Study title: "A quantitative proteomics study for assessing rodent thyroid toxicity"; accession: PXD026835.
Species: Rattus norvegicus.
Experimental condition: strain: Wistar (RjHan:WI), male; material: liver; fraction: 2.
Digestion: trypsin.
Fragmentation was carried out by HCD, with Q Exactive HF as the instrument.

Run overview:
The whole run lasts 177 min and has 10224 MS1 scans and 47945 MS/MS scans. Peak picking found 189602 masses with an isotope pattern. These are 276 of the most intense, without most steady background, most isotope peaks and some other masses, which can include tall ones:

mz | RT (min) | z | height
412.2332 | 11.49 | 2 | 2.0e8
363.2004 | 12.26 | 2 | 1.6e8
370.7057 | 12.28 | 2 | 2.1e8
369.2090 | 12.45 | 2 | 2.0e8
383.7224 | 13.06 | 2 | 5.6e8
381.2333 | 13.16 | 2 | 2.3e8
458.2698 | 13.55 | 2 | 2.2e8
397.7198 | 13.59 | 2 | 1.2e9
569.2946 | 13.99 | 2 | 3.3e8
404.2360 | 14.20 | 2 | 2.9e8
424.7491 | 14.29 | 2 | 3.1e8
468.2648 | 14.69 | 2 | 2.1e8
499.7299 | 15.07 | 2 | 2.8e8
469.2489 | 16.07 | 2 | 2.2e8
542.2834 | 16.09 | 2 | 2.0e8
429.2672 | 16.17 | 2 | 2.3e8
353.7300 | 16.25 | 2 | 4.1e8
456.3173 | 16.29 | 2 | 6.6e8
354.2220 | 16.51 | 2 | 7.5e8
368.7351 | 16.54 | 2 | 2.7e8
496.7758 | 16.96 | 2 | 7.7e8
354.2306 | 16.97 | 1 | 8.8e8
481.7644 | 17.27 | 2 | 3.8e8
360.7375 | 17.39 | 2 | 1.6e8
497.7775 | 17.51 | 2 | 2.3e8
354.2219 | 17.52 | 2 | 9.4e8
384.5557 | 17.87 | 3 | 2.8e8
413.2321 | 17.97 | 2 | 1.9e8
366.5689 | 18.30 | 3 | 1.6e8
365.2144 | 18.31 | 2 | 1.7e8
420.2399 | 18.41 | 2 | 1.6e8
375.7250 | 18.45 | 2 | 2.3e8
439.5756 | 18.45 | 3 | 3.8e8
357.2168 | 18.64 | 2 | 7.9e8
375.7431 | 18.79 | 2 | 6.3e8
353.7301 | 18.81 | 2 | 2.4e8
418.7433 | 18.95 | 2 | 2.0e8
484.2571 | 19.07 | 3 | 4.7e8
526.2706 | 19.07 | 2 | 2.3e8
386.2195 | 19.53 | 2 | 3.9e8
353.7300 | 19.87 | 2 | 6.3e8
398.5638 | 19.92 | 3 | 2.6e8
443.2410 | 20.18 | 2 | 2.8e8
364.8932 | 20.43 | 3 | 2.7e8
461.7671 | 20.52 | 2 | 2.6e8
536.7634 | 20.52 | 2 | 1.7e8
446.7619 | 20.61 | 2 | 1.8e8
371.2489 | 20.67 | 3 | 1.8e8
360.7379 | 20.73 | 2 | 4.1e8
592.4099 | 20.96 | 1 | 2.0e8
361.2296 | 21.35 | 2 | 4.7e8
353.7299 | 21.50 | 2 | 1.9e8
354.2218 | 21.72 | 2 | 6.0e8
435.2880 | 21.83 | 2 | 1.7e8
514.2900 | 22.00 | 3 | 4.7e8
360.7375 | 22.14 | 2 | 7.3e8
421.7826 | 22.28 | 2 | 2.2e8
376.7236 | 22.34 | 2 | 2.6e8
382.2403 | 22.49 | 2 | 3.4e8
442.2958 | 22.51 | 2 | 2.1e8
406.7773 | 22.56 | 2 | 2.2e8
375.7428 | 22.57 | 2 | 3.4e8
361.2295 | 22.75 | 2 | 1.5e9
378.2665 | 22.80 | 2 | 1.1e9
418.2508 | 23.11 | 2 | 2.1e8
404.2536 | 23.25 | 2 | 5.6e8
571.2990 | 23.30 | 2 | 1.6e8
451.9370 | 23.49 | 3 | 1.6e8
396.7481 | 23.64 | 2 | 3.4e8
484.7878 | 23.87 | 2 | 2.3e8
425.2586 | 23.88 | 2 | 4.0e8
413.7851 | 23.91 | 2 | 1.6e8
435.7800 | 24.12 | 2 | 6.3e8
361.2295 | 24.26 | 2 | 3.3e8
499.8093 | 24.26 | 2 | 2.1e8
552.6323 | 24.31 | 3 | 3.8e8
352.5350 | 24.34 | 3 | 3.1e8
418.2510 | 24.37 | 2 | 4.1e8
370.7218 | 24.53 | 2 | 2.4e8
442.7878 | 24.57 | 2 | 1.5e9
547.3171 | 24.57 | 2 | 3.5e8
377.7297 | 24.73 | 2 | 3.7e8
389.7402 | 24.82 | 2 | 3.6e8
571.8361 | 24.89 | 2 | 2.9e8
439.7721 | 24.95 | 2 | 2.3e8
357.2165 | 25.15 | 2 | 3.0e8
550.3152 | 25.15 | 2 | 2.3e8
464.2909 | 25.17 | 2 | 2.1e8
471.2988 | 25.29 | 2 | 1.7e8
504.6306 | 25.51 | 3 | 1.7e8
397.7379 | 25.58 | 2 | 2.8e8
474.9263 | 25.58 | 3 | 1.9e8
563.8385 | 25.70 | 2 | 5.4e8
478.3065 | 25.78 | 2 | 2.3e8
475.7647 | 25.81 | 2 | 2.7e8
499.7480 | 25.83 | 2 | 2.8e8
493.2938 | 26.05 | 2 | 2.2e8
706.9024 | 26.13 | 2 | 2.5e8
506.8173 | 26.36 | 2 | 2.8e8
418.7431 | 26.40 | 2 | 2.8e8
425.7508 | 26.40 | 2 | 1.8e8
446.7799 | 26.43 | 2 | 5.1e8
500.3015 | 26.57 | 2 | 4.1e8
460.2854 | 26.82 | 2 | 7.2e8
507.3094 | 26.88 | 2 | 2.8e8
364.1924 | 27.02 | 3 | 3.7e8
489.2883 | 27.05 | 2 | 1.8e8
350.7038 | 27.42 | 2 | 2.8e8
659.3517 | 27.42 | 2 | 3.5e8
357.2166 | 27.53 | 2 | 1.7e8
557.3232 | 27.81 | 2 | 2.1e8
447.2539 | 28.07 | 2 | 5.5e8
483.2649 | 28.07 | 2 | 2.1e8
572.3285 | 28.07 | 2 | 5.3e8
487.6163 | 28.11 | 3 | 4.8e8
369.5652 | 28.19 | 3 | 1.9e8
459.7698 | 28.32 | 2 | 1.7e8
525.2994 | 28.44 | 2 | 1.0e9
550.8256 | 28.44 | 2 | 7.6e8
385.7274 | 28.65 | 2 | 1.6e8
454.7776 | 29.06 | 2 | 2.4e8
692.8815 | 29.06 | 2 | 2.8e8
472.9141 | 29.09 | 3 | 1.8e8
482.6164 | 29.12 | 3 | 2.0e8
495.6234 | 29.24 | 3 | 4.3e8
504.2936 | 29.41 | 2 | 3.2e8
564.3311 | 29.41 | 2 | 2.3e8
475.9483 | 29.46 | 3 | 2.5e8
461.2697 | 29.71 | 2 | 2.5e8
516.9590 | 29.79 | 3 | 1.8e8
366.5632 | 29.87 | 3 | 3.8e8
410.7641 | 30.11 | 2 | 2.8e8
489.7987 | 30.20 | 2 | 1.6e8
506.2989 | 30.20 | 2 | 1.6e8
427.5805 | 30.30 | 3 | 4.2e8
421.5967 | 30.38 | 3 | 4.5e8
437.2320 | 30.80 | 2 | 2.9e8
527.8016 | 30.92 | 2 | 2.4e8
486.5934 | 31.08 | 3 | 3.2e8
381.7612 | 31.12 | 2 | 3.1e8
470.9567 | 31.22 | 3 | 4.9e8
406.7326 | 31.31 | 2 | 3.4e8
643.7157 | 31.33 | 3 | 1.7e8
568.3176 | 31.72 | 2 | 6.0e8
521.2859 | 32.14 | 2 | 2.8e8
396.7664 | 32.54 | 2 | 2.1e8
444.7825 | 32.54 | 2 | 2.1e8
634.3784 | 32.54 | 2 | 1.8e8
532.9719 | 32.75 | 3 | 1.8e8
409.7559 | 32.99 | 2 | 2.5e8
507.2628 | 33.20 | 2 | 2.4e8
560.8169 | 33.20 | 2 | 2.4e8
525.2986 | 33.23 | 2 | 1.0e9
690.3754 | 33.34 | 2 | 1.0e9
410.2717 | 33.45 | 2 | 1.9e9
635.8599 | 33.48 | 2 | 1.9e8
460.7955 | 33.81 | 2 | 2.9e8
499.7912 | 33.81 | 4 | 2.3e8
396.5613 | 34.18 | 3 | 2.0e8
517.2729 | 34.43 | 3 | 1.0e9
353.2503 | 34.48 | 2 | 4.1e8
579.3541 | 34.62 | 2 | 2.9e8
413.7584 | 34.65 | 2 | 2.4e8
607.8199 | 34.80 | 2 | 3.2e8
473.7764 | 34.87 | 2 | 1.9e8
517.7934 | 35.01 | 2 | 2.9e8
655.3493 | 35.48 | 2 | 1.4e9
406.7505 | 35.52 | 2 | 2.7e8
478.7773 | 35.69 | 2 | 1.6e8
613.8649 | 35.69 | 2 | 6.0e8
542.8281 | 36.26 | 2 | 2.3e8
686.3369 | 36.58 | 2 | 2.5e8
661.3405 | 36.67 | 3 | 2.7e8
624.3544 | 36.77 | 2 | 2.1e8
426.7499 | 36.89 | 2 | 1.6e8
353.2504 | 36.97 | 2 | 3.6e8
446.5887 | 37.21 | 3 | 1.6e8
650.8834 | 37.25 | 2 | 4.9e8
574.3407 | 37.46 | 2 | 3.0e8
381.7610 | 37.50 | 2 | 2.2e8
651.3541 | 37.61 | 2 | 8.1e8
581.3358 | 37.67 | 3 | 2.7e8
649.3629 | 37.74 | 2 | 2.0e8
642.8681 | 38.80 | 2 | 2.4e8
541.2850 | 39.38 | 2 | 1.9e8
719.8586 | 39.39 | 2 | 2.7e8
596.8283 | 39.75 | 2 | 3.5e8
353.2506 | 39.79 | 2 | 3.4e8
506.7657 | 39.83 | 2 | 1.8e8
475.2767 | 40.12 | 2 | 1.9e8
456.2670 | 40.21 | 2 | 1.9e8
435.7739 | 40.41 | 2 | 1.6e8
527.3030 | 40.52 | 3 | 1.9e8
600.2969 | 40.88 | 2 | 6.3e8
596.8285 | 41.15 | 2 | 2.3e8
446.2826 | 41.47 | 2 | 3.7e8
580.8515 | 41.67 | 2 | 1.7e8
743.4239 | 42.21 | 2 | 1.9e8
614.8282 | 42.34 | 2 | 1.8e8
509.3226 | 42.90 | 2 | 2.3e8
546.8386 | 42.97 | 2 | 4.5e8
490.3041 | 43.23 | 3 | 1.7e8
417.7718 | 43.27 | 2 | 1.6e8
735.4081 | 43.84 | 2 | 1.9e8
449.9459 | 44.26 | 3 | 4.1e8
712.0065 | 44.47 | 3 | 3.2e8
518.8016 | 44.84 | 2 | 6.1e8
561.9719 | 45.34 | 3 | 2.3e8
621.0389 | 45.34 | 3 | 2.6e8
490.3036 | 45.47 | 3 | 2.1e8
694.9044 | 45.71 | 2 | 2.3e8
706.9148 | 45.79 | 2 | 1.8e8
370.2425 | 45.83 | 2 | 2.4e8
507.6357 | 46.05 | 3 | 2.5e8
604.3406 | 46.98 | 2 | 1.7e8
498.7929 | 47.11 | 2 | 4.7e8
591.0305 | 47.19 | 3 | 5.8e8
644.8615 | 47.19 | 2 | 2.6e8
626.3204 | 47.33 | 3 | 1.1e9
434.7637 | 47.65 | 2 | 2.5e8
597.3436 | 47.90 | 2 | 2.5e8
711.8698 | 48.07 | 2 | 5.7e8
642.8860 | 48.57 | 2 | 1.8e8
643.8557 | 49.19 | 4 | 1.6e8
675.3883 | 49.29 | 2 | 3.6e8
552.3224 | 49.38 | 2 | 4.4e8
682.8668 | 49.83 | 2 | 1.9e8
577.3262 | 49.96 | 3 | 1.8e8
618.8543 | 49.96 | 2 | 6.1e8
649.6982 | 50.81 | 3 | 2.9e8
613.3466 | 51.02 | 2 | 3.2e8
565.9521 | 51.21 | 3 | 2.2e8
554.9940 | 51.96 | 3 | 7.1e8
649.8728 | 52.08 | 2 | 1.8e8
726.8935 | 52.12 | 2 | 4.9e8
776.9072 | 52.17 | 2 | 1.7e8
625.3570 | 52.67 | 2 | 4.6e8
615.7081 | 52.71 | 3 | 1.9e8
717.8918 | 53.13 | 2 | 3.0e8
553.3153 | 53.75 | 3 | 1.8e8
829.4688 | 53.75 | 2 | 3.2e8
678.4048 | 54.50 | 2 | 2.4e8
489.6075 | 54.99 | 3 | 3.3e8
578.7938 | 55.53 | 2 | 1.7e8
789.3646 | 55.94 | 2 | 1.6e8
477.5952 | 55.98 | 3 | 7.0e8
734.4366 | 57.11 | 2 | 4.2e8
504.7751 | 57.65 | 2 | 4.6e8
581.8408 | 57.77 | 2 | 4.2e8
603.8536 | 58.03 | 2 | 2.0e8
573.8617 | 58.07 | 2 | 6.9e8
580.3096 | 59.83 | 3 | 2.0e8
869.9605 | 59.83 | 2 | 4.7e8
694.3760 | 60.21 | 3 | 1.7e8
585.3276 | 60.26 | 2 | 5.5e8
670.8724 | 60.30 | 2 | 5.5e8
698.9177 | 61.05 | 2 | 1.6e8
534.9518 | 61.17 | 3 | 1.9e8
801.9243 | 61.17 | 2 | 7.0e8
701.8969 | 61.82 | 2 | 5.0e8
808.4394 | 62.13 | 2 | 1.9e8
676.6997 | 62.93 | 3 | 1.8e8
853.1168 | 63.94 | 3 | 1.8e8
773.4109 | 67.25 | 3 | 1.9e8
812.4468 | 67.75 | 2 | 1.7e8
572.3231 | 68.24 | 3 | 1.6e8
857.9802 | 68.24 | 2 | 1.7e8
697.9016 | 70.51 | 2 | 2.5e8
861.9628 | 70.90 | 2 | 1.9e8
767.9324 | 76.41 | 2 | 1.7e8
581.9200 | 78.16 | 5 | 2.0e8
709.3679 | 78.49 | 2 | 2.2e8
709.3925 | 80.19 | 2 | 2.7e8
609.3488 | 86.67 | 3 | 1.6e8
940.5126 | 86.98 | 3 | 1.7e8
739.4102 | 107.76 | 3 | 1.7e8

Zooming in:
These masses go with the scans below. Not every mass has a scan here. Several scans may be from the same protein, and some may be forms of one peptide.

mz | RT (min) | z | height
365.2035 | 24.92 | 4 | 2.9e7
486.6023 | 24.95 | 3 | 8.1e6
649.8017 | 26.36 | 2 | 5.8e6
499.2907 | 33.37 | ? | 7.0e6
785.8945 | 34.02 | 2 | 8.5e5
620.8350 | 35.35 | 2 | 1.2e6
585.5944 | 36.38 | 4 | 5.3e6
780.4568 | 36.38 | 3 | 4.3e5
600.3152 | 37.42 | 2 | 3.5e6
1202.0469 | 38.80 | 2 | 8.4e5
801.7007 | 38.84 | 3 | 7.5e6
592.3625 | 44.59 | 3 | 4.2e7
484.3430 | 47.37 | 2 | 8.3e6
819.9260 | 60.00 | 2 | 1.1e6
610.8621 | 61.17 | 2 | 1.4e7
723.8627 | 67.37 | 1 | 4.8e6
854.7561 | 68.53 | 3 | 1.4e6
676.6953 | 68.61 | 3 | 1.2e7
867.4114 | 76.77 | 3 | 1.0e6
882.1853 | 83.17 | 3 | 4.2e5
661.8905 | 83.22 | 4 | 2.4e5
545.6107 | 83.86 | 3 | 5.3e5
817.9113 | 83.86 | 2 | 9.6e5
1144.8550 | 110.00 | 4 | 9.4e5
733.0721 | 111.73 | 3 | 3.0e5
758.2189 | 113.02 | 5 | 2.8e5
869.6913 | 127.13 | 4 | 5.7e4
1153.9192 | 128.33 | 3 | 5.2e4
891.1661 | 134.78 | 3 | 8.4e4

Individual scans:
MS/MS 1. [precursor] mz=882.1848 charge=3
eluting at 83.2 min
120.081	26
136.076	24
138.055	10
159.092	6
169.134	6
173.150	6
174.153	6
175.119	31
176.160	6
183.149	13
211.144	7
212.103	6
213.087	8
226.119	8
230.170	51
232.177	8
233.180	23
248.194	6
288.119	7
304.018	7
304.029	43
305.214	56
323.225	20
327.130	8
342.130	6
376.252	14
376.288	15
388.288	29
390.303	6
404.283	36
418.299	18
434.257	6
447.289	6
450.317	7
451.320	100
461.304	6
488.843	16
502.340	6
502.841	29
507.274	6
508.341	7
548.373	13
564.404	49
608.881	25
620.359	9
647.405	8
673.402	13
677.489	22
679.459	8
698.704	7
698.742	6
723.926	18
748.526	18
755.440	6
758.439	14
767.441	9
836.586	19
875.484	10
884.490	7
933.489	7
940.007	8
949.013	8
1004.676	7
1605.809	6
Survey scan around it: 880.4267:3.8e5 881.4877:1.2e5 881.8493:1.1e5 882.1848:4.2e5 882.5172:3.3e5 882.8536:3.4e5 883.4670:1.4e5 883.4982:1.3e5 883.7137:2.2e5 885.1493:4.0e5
Best match: [+304.2071]-VK[+304.2071]PAPDETSFSEALLK[+304.2071] - 0.99
Source protein: RCG62739, isoform CRA_b (rCG_62739, A6J6M3)
Peaks accounted for: 451.320: y1 | 305.214: tag ion | 564.404: y2 | 404.283: b1 | 502.841: b4^2 | 120.081: F immonium | 608.881: b6^2 | 677.489: y3 | 836.586: b2 | 748.526: y4 | 723.926: b8^2 | 376.288: a1 | 758.439: b9-18^2 | 673.402: b7^2 | 875.484: b11-18^2 | 767.441: b9^2 | 949.013: b12^2 | 940.007: b12-18^2 | 213.087: int. PD | 1004.676: b4 | 884.490: b11^2 | 288.119: int. SEA | 342.130: int. PDE

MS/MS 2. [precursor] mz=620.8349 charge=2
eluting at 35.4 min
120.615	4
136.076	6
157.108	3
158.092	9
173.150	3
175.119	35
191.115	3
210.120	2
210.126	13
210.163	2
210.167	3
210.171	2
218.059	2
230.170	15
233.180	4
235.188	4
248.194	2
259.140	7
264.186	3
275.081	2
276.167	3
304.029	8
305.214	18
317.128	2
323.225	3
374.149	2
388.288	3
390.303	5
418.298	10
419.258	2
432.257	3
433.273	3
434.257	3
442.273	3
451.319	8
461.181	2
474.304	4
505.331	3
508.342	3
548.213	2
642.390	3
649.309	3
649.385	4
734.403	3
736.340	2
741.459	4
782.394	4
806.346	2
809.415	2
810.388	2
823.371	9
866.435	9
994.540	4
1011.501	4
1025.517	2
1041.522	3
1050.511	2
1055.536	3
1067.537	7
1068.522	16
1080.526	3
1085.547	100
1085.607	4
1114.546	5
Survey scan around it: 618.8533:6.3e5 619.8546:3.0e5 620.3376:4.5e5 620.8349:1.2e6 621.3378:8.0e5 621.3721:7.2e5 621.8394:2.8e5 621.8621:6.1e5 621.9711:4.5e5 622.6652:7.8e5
Best match: [+304.2071]-ISSGC[+57.0215]GVTR - 0.99
Peaks accounted for: 175.119: y1 | 305.214: tag ion | 418.298: b1 | 158.092: y1-17 | 866.435: b6 | 823.371: y8 | 259.140: y2-17 | 390.303: a1 | 649.385: b4 | 276.167: y2 | 505.331: b2 | 157.108: y1-18 | 649.309: y6 | 432.257: y4 | 736.340: y7 | 809.415: b5 | 806.346: y8-17 | 317.128: int. C[+57.0215]GV | 374.149: int. GC[+57.0215]GV | 275.081: int. GC[+57.0215]G

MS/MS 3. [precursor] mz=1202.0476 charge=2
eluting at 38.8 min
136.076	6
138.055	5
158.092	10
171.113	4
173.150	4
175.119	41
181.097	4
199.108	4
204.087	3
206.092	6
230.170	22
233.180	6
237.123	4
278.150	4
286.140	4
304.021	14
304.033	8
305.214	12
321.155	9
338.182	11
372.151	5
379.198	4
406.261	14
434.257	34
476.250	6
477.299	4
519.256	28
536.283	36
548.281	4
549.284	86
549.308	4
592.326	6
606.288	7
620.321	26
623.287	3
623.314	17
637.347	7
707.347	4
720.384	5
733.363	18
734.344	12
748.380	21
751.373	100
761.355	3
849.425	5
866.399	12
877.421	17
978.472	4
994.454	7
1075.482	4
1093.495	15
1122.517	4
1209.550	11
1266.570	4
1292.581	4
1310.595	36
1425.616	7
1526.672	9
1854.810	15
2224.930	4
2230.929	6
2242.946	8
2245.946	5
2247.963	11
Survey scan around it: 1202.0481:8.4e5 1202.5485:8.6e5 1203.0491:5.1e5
Best match: [+304.2071]-EDAQETDTSQQDQSPTYR - 0.99
Source protein: Alpha-1-antiproteinase (Serpina1, P17475)
Peaks accounted for: 751.373: y6 | 549.284: b2 | 175.119: y1 | 1310.595: y11 | 536.283: y4 | 434.257: b1 | 519.256: y4-17 | 620.321: b3 | 748.380: b4 | 733.363: y6-18 | 623.314: y5 | 877.421: b5 | 1093.495: b7 | 1854.810: y16 | 406.261: a1 | 305.214: tag ion | 866.399: y7 | 734.344: y6-17 | 338.182: y2 | 1209.550: y10 | 158.092: y1-17 | 321.155: y2-17 | 1526.672: y13 | 1425.616: y12 | 994.454: y8 | 606.288: y5-17 | 136.076: Y immonium | 592.326: a3 | 849.425: a5 | 720.384: a4 | 372.151: int. QQD | 181.097: int. PT-18 | 286.140: int. SPT | 1292.581: y11-18 | 1122.517: y9 | 199.108: int. PT | 978.472: b6 | 171.113: int. PT-28 | 1075.482: b7-18

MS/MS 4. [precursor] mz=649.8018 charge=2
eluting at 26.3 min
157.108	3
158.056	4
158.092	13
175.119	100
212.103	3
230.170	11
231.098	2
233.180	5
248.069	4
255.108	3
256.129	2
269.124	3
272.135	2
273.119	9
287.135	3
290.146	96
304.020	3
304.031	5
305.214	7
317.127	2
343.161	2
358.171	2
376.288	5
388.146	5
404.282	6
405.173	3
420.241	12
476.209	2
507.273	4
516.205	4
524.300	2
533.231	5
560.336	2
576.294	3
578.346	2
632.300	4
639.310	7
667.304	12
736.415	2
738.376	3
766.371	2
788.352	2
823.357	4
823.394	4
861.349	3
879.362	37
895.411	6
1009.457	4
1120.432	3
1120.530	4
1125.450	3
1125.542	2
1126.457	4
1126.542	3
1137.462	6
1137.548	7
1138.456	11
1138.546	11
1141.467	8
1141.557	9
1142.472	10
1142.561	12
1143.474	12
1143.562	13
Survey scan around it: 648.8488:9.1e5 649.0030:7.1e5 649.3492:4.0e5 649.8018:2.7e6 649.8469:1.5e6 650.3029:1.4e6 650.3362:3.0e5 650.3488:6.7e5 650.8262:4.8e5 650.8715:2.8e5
Best match: [+304.2071]-DSC[+57.0215]VGADDR - 0.99
Source protein: SPRY domain-containing protein 4 (Spryd4, Q4FZT8)
Peaks accounted for: 175.119: y1 | 290.146: y2 | 879.362: y8 | 158.092: y1-17 | 667.304: b3 | 420.241: b1 | 273.119: y2-17 | 305.214: tag ion | 639.310: a3 | 388.146: y3-17 | 533.231: y5 | 507.273: b2 | 1009.457: b7 | 632.300: y6 | 516.205: y5-17 | 248.069: int. SC[+57.0215] | 823.394: b5 | 405.173: y3 | 738.376: a4 | 861.349: y8-18 | 157.108: y1-18 | 343.161: int. VGAD | 766.371: b4 | 272.135: y2-18 | 476.209: y4 | 317.127: int. C[+57.0215]VG

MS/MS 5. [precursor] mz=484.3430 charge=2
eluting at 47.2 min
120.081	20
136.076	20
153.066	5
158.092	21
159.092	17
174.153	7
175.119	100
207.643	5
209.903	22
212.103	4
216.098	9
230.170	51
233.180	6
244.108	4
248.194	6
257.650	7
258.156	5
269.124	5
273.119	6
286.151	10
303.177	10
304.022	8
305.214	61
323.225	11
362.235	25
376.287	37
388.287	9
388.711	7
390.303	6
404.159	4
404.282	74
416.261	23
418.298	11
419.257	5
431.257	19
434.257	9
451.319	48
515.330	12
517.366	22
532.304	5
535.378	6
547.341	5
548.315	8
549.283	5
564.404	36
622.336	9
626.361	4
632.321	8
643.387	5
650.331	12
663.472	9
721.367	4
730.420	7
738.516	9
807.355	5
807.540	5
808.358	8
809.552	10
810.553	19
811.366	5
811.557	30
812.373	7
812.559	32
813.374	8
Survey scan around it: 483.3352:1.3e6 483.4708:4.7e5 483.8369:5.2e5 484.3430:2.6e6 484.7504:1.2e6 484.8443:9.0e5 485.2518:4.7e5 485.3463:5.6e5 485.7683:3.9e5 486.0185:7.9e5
Best match: no peptide assigned

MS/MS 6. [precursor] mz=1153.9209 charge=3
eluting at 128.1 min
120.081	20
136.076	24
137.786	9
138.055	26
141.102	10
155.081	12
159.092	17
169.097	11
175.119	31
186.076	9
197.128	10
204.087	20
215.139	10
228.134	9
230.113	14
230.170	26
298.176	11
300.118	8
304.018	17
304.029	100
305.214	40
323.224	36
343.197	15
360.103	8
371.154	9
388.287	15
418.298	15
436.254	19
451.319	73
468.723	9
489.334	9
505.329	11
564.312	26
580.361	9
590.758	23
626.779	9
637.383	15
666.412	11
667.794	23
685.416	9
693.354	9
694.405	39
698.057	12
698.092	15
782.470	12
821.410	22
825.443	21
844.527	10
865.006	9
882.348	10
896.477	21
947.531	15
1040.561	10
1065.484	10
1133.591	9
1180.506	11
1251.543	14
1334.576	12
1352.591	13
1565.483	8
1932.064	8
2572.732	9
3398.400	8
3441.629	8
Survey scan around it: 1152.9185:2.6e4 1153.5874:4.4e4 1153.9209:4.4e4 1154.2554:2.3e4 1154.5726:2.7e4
Best match: [+304.2071]-MQEQDEDATLTQLATAWVNLAMGGEK[+304.2071] as its M+1 isotope - 0.98
Source protein: Coatomer subunit epsilon (Cope, A6KA59)
Peaks accounted for: 451.319: y1 | 305.214: tag ion | 694.405: y4 | 564.312: b2 | 821.410: b4 | 825.443: y5 | 896.477: y6 | 436.254: b1 | 159.092: W immonium | 637.383: y3 | 343.197: int. LTQ | 1251.543: b8 | 1352.591: b9 | 1334.576: b9-18 | 1180.506: b7 | 1065.484: b6 | 693.354: b3 | 580.361: y2 | 360.103: int. DED

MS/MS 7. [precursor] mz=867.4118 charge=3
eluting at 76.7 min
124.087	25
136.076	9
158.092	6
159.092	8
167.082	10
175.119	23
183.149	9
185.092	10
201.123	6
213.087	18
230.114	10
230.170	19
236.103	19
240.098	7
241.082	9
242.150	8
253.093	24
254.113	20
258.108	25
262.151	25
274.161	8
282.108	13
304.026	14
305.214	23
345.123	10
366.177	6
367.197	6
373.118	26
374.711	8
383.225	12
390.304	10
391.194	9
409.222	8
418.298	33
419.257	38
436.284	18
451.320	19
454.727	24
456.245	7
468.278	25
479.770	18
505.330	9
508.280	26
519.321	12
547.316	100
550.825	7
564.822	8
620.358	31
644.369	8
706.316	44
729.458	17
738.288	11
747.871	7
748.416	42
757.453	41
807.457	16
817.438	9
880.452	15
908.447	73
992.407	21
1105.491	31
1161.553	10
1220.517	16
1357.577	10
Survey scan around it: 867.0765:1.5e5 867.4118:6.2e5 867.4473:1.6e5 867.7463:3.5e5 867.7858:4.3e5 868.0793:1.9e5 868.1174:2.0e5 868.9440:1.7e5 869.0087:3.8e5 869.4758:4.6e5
Best match: [+304.2071]-NQPLPDC[+57.0215]IHDIGNDWEESR as its M+1 isotope - 0.99
Source protein: Integral membrane transport protein UST5r (Ust5r, A0A9K3Y8C4)
Peaks accounted for: 547.316: b2 | 706.316: y5 | 757.453: b4 | 419.257: b1 | 1105.491: y9 | 373.118: int. PDC[+57.0215] | 262.151: y2 | 175.119: y1 | 305.214: tag ion | 992.407: y8 | 729.458: a4 | 1220.517: y10 | 519.321: a2 | 738.288: int. PDC[+57.0215]IHD | 1357.577: y11 | 391.194: y3 | 159.092: W immonium | 644.369: b3 | 747.871: b10^2 | 366.177: int. IHD | 158.092: y1-17

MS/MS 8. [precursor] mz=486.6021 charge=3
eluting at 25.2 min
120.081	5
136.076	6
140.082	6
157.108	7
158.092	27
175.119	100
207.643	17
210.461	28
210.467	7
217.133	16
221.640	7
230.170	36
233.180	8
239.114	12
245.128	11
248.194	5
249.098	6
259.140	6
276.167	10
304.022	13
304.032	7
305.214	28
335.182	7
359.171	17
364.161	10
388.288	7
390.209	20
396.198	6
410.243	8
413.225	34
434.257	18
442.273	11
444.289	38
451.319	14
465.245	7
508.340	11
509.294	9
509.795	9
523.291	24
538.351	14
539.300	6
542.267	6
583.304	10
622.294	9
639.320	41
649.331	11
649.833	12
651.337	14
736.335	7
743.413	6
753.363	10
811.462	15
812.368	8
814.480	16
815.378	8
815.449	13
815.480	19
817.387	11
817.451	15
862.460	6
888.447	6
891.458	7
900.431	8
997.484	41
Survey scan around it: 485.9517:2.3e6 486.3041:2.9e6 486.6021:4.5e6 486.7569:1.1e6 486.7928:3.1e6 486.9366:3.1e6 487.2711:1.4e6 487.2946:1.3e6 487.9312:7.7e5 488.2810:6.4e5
Best match: [+304.2071]-RPFNPEHTR - 0.99
Source protein: Alpha-1-antiproteinase (Serpina1, P17475)
Peaks accounted for: 175.119: y1 | 639.320: y5 | 997.484: y8 | 413.225: y3 | 305.214: tag ion | 158.092: y1-17 | 523.291: b6^2 | 359.171: int. PFN | 276.167: y2 | 753.363: y6 | 364.161: int. PEH | 583.304: b7-17^2 | 622.294: y5-17 | 410.243: b4^2 | 900.431: y7 | 157.108: y1-18 | 736.335: y6-17 | 259.140: y2-17 | 396.198: y3-17 | 542.267: y4 | 120.081: F immonium

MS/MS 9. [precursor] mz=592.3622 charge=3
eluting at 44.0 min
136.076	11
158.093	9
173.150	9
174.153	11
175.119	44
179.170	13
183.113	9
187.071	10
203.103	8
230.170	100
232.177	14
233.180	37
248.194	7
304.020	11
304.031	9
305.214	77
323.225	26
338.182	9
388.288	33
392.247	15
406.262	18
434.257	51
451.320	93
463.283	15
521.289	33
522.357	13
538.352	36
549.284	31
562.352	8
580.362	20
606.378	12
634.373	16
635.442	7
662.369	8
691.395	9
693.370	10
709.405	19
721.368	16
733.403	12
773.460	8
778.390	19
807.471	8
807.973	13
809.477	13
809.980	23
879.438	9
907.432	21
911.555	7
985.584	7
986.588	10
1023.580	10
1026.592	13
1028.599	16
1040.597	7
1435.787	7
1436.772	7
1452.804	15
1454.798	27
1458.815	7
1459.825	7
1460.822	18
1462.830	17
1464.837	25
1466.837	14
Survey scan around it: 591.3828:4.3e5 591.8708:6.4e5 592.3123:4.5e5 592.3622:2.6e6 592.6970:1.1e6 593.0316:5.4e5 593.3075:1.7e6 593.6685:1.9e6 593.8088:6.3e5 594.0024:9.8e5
Best match: [+304.2071]-ESIK[+304.2071]EEK[+304.2071] - 0.99
Source protein: Translocation protein SEC62 (Sec62, Q7TP42)
Peaks accounted for: 451.320: y1 | 305.214: tag ion | 434.257: b1 | 521.289: b2 | 580.362: y2 | 709.405: y3 | 406.262: a1 | 634.373: b3 | 606.378: a3 | 691.395: y3-18 | 562.352: y2-18

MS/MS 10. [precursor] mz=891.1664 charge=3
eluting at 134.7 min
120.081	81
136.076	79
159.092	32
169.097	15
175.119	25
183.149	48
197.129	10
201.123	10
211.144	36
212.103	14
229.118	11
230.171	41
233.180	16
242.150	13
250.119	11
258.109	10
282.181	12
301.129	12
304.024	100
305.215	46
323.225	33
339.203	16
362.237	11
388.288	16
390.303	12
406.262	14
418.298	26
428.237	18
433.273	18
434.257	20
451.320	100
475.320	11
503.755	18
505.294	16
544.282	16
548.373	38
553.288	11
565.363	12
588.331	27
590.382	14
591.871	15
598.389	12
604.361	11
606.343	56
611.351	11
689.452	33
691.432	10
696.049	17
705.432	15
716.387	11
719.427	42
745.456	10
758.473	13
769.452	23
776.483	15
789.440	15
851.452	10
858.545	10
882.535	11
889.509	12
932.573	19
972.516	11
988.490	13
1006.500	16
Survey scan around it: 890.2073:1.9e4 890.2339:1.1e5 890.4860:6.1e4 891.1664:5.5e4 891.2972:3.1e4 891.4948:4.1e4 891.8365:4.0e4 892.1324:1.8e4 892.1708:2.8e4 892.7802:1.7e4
Best match: [+304.2071]-LTAVSVGVQGSGWGWLGFNK[+304.2071] - 0.90
Source protein: Superoxide dismutase [Mn], mitochondrial (Sod2, P07895)
Peaks accounted for: 451.320: y1 | 120.081: F immonium | 305.215: tag ion | 689.452: b4 | 159.092: W immonium | 418.298: b1 | 769.452: y4 | 932.573: b7 | 776.483: b5 | 590.382: b3 | 758.473: b5-18 | 301.129: int. GWG | 390.303: a1 | 565.363: y2 | 882.535: y5

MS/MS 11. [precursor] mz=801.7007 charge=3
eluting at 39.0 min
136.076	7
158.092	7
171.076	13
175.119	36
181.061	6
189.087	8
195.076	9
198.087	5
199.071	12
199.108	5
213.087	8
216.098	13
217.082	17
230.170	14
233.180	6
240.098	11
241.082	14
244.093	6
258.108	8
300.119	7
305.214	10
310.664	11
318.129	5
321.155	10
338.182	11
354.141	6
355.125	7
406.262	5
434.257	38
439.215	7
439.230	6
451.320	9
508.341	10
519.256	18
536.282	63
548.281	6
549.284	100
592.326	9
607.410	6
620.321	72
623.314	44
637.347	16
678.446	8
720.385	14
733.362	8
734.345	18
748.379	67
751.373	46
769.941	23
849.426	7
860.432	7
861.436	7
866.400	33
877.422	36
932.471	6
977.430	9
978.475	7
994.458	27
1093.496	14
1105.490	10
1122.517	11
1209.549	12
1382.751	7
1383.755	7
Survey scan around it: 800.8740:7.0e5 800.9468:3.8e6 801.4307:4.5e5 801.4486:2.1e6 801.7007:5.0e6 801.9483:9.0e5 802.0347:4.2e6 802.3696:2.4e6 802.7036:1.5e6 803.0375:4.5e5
The same neutral mass as scan 3, at another charge and at about the same time. Recurring here: that scan's y2, y4, y5, y6, y7, y8, y9 and y10.
Best match: [+304.2071]-EDAQETDTSQQDQSPTYR - 0.99
Source protein: Alpha-1-antiproteinase (Serpina1, P17475)
Peaks accounted for: 549.284: b2 | 620.321: b3 | 748.379: b4 | 536.282: y4 | 751.373: y6 | 623.314: y5 | 434.257: b1 | 175.119: y1 | 877.422: b5 | 866.400: y7 | 994.458: y8 | 734.345: y6-17 | 519.256: y4-17 | 217.082: int. TD | 1093.496: b7 | 720.385: a4 | 171.076: int. TS-18 | 216.098: int. SQ | 199.071: int. TD-18 | 1209.549: y10 | 240.098: int. QE-18 | 338.182: y2 | 1122.517: y9 | 321.155: y2-17 | 305.214: tag ion | 1105.490: y9-17 | 592.326: a3 | 977.430: y8-17 | 733.362: y6-18 | 258.108: int. QE | 189.087: int. TS | 136.076: Y immonium | 300.119: int. TDT-18 | 849.426: a5 | 158.092: y1-17 | 978.475: b6 | 244.093: int. QD | 439.230: y3 | 199.108: int. PT | 318.129: int. TDT | 198.087: int. SQ-18 | 406.262: a1

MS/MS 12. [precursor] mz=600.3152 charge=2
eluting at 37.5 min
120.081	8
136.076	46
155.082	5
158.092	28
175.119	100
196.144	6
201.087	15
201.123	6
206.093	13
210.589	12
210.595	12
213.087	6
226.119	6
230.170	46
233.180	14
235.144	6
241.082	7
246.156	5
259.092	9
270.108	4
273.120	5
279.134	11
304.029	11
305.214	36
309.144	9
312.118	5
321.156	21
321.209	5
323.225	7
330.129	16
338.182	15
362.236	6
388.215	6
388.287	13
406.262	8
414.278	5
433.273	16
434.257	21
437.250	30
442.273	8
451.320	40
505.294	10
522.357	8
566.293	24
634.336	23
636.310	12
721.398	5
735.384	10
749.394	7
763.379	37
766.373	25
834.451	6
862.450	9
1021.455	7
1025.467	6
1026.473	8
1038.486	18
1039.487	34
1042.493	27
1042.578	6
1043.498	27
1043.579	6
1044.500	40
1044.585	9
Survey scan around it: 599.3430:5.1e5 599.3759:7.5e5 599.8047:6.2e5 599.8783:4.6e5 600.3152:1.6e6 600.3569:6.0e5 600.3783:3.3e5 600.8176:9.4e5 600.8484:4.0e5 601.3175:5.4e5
Best match: [+304.2071]-EAEEVYR - 0.99
Source protein: RNA-binding protein Luc7-like (Luc7l2, B2RYP6)
Peaks accounted for: 175.119: y1 | 136.076: Y immonium | 763.379: b4 | 305.214: tag ion | 437.250: y3 | 158.092: y1-17 | 766.373: y6 | 566.293: y4 | 634.336: b3 | 434.257: b1 | 321.156: y2-17 | 330.129: int. AEE | 338.182: y2 | 735.384: a4 | 505.294: b2 | 862.450: b5 | 406.262: a1 | 834.451: a5 | 312.118: int. AEE-18

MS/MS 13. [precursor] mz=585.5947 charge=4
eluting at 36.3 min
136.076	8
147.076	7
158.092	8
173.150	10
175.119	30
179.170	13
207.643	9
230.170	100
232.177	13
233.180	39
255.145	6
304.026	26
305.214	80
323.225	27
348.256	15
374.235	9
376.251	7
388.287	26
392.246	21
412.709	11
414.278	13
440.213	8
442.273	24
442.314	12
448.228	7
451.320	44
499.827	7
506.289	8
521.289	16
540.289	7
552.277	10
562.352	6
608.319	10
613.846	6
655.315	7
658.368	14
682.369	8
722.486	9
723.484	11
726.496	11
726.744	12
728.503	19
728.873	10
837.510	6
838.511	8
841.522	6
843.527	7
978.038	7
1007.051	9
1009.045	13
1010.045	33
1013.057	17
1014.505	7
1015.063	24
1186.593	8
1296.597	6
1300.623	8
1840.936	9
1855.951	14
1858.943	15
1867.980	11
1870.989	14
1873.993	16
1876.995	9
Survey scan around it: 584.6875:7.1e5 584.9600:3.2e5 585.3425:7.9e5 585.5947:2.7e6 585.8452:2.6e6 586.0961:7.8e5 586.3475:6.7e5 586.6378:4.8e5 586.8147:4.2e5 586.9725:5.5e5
Best match: [+304.2071]-SESGK[+304.2071]EDDK[+304.2071]K[+304.2071] - 0.90
Source protein: Translocation protein SEC62 (Sec62, Q7TP42)
Peaks accounted for: 305.214: tag ion | 451.320: y1 | 392.246: b1 | 521.289: b2 | 442.314: y2^2 | 608.319: b3 | 728.873: b8^2 | 499.827: y3^2 | 613.846: b6^2

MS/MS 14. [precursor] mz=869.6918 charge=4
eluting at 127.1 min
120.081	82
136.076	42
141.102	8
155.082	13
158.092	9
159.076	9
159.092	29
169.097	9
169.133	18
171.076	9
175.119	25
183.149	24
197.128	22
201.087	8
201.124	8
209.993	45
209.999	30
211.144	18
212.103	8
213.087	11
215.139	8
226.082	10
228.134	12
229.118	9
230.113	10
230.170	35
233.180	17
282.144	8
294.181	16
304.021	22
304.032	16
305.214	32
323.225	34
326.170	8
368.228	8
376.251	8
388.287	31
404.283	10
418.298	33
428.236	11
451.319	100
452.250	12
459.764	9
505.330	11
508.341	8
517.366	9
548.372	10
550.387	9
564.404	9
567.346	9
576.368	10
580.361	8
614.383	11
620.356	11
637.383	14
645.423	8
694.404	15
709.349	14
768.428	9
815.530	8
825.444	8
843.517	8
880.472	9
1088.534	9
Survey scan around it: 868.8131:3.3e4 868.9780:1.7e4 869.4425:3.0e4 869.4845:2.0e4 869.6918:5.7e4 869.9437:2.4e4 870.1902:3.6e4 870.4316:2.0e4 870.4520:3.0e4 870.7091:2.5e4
Best match: [+304.2071]-M[+15.9949]QEQDEDATLTQLATAWVNLAMGGEK[+304.2071] as its M+1 isotope - 0.90
Source protein: Coatomer subunit epsilon (Cope, A6KA59)
Peaks accounted for: 451.319: y1 | 305.214: tag ion | 159.092: W immonium | 694.404: y4 | 709.349: b3 | 637.383: y3 | 452.250: b1 | 620.356: y3-17 | 825.444: y5 | 580.361: y2

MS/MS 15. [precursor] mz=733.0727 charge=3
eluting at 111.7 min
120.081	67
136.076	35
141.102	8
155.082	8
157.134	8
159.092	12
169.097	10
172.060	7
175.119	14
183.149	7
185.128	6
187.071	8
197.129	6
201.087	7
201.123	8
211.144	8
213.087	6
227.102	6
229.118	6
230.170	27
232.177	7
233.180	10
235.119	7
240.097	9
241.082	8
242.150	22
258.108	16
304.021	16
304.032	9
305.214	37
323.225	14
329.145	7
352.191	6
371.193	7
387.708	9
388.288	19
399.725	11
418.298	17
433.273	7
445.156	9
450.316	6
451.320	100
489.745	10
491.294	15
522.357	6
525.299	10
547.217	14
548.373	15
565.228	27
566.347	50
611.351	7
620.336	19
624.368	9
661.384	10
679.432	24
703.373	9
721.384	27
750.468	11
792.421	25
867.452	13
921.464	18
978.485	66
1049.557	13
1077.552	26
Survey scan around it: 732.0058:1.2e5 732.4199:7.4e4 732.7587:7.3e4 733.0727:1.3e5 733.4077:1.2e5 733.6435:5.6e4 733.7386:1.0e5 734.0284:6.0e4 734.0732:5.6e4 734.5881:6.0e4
Best match: [+304.2071]-WETAEGVLQEALDK[+304.2071] - 0.99
Source protein: Coatomer subunit epsilon (Cope, A6KA59)
Peaks accounted for: 451.320: y1 | 978.485: b6 | 566.347: y2 | 305.214: tag ion | 721.384: b3 | 1077.552: b7 | 792.421: b4 | 679.432: y3 | 620.336: b2 | 921.464: b5 | 258.108: int. AEG | 491.294: b1 | 1049.557: a7 | 159.092: W immonium | 750.468: y4 | 240.097: int. AEG-18 | 703.373: b3-18 | 371.193: int. LQE | 329.145: int. QEA

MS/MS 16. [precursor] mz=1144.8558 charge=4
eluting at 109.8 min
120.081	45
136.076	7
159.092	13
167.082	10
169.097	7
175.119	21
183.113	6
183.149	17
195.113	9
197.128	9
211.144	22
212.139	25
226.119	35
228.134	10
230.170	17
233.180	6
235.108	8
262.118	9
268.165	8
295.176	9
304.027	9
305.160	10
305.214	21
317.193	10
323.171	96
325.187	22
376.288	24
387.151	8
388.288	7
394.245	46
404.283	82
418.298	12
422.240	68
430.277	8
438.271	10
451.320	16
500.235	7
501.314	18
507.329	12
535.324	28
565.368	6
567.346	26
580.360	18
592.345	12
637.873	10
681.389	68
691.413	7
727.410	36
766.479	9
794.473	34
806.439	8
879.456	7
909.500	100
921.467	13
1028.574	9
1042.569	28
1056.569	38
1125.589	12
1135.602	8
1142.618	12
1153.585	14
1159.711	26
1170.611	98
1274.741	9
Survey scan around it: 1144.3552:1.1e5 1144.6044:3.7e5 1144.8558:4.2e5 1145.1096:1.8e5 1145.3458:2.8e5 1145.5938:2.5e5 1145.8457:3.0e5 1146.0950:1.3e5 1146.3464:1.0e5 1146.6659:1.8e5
Best match: no confident match

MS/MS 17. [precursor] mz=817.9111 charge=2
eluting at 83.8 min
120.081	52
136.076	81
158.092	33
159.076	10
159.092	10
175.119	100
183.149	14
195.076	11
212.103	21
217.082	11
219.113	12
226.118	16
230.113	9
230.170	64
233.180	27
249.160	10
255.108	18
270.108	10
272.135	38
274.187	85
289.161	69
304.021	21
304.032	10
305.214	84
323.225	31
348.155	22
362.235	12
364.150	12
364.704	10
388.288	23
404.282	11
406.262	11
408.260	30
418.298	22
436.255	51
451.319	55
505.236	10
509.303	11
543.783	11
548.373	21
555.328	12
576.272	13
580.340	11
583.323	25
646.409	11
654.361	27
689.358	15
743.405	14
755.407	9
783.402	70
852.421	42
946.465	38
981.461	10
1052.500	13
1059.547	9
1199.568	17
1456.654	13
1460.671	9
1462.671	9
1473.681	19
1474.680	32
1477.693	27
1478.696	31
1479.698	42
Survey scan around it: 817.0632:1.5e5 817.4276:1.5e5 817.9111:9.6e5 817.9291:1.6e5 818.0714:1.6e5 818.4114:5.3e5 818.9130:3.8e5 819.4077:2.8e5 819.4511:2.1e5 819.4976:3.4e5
Best match: [+304.2071]-MFAEYLASENR - 0.99
Source protein: Coatomer subunit epsilon (Cope, A6KA59)
Peaks accounted for: 175.119: y1 | 305.214: tag ion | 136.076: Y immonium | 783.402: b4 | 289.161: y2 | 120.081: F immonium | 436.255: b1 | 852.421: y7 | 946.465: b5 | 272.135: y2-17 | 158.092: y1-17 | 408.260: a1 | 654.361: b3 | 583.323: b2 | 348.155: int. FAE | 1199.568: y10 | 689.358: y6 | 1052.500: y9 | 576.272: y5 | 219.113: int. FA | 364.150: int. AEY | 555.328: a2 | 217.082: int. SE | 981.461: y8 | 505.236: y4 | 159.076: int. AS | 1059.547: b6 | 755.407: a4

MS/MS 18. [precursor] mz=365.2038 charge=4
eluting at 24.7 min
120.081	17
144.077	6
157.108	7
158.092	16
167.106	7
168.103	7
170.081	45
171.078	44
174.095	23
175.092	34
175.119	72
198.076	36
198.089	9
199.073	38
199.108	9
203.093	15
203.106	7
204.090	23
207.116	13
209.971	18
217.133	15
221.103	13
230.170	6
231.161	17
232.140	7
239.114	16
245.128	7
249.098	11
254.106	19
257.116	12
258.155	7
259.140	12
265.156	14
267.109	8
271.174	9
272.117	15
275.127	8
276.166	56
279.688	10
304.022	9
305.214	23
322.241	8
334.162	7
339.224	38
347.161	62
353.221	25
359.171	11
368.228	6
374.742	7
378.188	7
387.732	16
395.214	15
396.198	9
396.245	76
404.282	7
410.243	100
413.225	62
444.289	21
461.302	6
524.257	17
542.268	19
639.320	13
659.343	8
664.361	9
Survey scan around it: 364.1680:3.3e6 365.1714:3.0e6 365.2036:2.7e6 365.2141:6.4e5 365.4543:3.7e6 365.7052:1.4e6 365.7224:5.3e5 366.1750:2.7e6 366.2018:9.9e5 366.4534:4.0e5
The same neutral mass as scan 8, at another charge and at about the same time. The peaks in common include that scan's b4^2, y1, y2, y3, y4 and y5.
Best match: [+304.2071]-RPFNPEHTR - 0.99
Source protein: Alpha-1-antiproteinase (Serpina1, P17475)
Peaks accounted for: 410.243: b4^2 | 175.119: y1 | 413.225: y3 | 276.166: y2 | 353.221: b3^2 | 305.214: tag ion | 542.268: y4 | 120.081: F immonium | 524.257: y4-18 | 231.161: b1^2 | 158.092: y1-17 | 395.214: y3-18 | 207.116: y3^2 | 639.320: y5 | 259.140: y2-17 | 359.171: int. PFN | 279.688: b2^2 | 396.198: y3-17 | 271.174: b2-17^2 | 157.108: y1-18 | 258.155: y2-18

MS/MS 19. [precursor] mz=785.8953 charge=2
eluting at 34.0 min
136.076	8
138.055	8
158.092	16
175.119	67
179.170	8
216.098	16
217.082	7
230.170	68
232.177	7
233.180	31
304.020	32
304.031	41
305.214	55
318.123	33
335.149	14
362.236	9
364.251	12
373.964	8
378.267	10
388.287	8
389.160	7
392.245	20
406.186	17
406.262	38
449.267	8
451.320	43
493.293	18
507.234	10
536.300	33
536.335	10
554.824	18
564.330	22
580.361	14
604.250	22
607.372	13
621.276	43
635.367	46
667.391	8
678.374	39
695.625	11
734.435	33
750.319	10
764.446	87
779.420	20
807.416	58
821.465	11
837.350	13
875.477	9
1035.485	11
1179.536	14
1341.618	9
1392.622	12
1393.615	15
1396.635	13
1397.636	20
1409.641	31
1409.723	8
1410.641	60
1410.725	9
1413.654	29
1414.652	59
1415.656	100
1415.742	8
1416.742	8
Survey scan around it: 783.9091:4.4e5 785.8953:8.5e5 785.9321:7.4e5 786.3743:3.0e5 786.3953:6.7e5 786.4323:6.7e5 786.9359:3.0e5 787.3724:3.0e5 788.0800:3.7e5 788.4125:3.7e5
Best match: [+304.2071]-SGSVVSENTAC[+57.0215]R - 0.99
Source protein: Ethanolamine-phosphate phospho-lyase (Etnppl, M0R7F6)
Peaks accounted for: 175.119: y1 | 305.214: tag ion | 635.367: b4 | 621.276: y5 | 536.300: b3 | 734.435: b5 | 318.123: y2-17 | 604.250: y5-17 | 392.245: b1 | 406.186: y3 | 158.092: y1-17 | 335.149: y2 | 1179.536: y11 | 837.350: y7 | 607.372: a4 | 364.251: a1 | 821.465: b6 | 1035.485: y9 | 750.319: y6 | 507.234: y4 | 449.267: b2 | 389.160: y3-17
Probable co-eluting peptide: [+304.2071]-TSANEPSEK[+304.2071], 2+, precursor 785.93. Ions: 451.320: y1 | 493.293: b2 | 564.330: b3 | 580.361: y2 | 667.391: y3 | 678.374: b4 | 764.446: y4 | 807.416: b5

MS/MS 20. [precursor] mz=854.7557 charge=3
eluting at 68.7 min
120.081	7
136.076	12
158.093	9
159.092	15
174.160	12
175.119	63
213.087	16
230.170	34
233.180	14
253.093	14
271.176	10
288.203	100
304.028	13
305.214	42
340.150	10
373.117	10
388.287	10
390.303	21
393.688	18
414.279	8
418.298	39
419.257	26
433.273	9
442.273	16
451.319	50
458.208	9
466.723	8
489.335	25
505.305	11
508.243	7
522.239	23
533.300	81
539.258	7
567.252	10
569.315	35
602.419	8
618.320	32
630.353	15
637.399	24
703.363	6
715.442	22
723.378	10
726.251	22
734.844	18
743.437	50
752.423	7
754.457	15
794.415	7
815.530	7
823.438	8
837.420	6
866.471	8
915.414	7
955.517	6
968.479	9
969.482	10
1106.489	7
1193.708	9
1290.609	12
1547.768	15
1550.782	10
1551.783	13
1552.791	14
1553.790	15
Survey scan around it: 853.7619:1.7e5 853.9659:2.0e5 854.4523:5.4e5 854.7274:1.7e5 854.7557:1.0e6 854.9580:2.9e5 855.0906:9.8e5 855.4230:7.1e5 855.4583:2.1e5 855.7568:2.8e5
Best match: [+304.2071]-NNPLPDC[+57.0215]THDVENDWK[+304.2071] - 0.99
Source protein: a variant or close relative of Integral membrane transport protein UST5r (Ust5r, A0A9K3Y8C4)
Peaks accounted for: 533.300: b2 | 743.437: b4 | 451.319: y1 | 305.214: tag ion | 419.257: b1 | 637.399: y2 | 715.442: a4 | 726.251: int. PDC[+57.0215]THD | 734.844: b10^2 | 630.353: b3 | 159.092: W immonium | 505.305: a2 | 373.117: int. PDC[+57.0215] | 866.471: y4 | 752.423: y3 | 955.517: b6

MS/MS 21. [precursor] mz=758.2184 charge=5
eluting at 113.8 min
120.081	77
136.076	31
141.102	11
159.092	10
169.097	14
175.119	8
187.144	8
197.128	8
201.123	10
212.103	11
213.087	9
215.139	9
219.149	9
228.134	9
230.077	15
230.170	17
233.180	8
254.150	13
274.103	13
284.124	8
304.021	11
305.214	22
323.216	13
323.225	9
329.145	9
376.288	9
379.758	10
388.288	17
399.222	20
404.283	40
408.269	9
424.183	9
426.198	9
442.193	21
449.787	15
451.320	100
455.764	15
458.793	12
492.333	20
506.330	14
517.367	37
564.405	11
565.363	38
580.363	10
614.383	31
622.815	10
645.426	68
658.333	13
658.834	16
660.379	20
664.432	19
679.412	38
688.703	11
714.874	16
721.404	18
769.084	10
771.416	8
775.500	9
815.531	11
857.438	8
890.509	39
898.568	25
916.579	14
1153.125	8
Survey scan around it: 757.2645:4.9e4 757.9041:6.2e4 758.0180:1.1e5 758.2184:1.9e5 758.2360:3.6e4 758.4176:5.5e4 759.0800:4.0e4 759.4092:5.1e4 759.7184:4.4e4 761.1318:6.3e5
Best match: [+304.2071]-AFHHLLQTLNRPDSELQLNTGN[+0.9840]GLFVNK[+304.2071] as its M+1 isotope - 0.65; else [+304.2071]-AFHHLLQTLNRPDSELQLN[+0.9840]TGNGLFVNK[+304.2071] as its M+1 isotope - 0.15; else anything else - 0.20
Source protein: Alpha-1-antiproteinase (Serpina1, P17475), if the peptide is right
Fragments explained for the first candidate: 451.320: y1 | 120.081: F immonium | 565.363: y2 | 305.214: tag ion | 660.379: b3 | 399.222: b4^2 | 664.432: y3 | 455.764: b5^2 | 230.077: int. GN[+0.9840]G | 274.103: int. TGN[+0.9840] | 688.703: b15^3 | 769.084: b17^3 | 1153.125: b17^2

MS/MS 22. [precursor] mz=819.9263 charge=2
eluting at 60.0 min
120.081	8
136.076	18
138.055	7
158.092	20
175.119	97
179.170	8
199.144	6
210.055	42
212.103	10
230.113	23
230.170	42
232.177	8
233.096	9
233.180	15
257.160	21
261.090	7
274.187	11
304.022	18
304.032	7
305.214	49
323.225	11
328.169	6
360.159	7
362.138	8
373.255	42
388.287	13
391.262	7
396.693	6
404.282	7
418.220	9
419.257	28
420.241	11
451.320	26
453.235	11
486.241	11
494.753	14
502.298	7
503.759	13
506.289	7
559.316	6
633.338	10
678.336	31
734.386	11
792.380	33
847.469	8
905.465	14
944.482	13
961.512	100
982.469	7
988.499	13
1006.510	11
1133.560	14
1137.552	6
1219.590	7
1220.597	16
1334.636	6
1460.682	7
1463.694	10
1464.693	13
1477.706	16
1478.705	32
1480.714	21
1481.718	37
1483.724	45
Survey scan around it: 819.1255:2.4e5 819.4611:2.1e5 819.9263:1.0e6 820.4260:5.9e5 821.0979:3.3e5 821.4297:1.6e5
Best match: [+304.2071]-NSGDNLTMEVVR - 0.99
Source protein: Integral membrane transport protein UST5r (Ust5r, A0A9K3Y8C4)
Peaks accounted for: 961.512: y8 | 175.119: y1 | 305.214: tag ion | 373.255: y3 | 792.380: b5 | 678.336: b4 | 419.257: b1 | 257.160: y2-17 | 158.092: y1-17 | 1220.597: y11 | 1133.560: y10 | 905.465: b6 | 944.482: y8-17 | 988.499: b7-18 | 1006.510: b7 | 734.386: y6 | 274.187: y2 | 633.338: y5 | 233.096: int. TM | 362.138: int. TME | 847.469: y7 | 391.262: a1 | 261.090: int. ME | 360.159: int. MEV | 502.298: y4 | 506.289: b2 | 199.144: int. VV | 1137.552: b8

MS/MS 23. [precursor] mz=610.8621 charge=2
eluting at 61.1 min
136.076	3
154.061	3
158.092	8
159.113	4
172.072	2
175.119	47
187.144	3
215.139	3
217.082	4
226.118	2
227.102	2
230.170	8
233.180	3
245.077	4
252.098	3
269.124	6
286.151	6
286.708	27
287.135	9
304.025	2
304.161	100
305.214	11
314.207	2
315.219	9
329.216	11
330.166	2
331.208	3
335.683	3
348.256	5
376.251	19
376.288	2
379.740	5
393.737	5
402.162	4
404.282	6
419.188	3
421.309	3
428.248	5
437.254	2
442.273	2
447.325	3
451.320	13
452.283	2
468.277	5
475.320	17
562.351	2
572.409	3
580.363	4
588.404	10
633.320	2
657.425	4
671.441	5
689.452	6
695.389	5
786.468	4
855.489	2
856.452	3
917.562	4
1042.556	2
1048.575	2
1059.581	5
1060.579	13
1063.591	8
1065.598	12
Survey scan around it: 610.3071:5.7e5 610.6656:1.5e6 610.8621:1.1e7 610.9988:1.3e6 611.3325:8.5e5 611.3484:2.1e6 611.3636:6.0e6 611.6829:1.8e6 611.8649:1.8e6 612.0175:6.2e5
Best match: [+304.2071]-AVLTLDER - 0.99
Source protein: Alpha-1-antiproteinase (Serpina1, P17475)
Peaks accounted for: 304.161: y2 | 175.119: y1 | 376.251: b1 | 475.320: b2 | 305.214: tag ion | 588.404: b3 | 287.135: y2-17 | 158.092: y1-17 | 689.452: b4 | 286.151: y2-18 | 671.441: b4-18 | 348.256: a1 | 402.162: y3-17 | 245.077: int. DE | 217.082: int. DE-28 | 917.562: b6 | 215.139: int. LT | 447.325: a2 | 419.188: y3 | 187.144: int. LT-28 | 330.166: int. TLD | 633.320: y5 | 314.207: int. VLT

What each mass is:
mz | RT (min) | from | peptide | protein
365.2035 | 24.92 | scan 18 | [+304.2071]-RPFNPEHTR | Serpina1
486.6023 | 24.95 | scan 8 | [+304.2071]-RPFNPEHTR | Serpina1
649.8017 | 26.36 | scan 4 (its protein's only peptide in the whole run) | [+304.2071]-DSC[+57.0215]VGADDR | Spryd4 (rests on one peptide)
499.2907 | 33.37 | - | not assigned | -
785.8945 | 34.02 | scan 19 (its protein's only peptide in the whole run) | [+304.2071]-SGSVVSENTAC[+57.0215]R | Etnppl (rests on one peptide)
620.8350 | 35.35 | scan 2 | [+304.2071]-ISSGC[+57.0215]GVTR | -
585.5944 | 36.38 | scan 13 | [+304.2071]-SESGK[+304.2071]EDDK[+304.2071]K[+304.2071] | Sec62
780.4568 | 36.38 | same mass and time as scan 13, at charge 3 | [+304.2071]-SESGK[+304.2071]EDDK[+304.2071]K[+304.2071] | Sec62
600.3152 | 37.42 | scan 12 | [+304.2071]-EAEEVYR | Luc7l2
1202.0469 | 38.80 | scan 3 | [+304.2071]-EDAQETDTSQQDQSPTYR | Serpina1
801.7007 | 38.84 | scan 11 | [+304.2071]-EDAQETDTSQQDQSPTYR | Serpina1
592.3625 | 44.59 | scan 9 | [+304.2071]-ESIK[+304.2071]EEK[+304.2071] | Sec62
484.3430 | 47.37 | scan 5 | not assigned | -
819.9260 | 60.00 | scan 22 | [+304.2071]-NSGDNLTMEVVR | Ust5r
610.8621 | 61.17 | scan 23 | [+304.2071]-AVLTLDER | Serpina1
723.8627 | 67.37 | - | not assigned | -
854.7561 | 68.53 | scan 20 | [+304.2071]-NNPLPDC[+57.0215]THDVENDWK[+304.2071] | a variant or close relative of Ust5r
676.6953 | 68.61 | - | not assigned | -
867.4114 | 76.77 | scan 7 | [+304.2071]-NQPLPDC[+57.0215]IHDIGNDWEESR as its M+1 isotope | Ust5r
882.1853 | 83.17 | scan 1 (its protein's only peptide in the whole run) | [+304.2071]-VK[+304.2071]PAPDETSFSEALLK[+304.2071] | RCG62739, isoform CRA_b (A6J6M3) (rests on one peptide)
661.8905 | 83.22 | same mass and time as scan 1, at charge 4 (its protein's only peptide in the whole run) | [+304.2071]-VK[+304.2071]PAPDETSFSEALLK[+304.2071] | RCG62739, isoform CRA_b (A6J6M3) (rests on one peptide)
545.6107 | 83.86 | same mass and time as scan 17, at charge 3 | [+304.2071]-MFAEYLASENR | Cope
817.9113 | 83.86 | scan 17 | [+304.2071]-MFAEYLASENR | Cope
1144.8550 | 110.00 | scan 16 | not assigned | -
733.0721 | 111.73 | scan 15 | [+304.2071]-WETAEGVLQEALDK[+304.2071] | Cope
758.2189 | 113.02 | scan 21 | [+304.2071]-AFHHLLQTLNRPDSELQLNTGN[+0.9840]GLFVNK[+304.2071] as its M+1 isotope (uncertain) | Serpina1, if the peptide is right
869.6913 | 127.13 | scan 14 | [+304.2071]-M[+15.9949]QEQDEDATLTQLATAWVNLAMGGEK[+304.2071] as its M+1 isotope | Cope
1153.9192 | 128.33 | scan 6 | [+304.2071]-MQEQDEDATLTQLATAWVNLAMGGEK[+304.2071] as its M+1 isotope | Cope
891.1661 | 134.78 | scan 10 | [+304.2071]-LTAVSVGVQGSGWGWLGFNK[+304.2071] | Sod2

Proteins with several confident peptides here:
- Scans 3, 8, 11, 18 and 23: 3 peptides of Alpha-1-antiproteinase (Serpina1, P17475). These scans cover residues 25-42, 214-222 and 354-361 of its 411 residues. Scan 21 may belong here too.
- Scans 6, 14, 15 and 17: 3 peptides of Coatomer subunit epsilon (Cope, A6KA59). These scans cover residues 86-96, 172-197 and 232-245 of its 340 residues.
- Scans 7, 20 and 22: 3 peptides of Integral membrane transport protein UST5r (Ust5r, A0A9K3Y8C4) or of its close relatives.
- Scans 9 and 13: 2 peptides of Translocation protein SEC62 (Sec62, Q7TP42). These scans cover residues 322-331 and 335-341 of its 605 residues.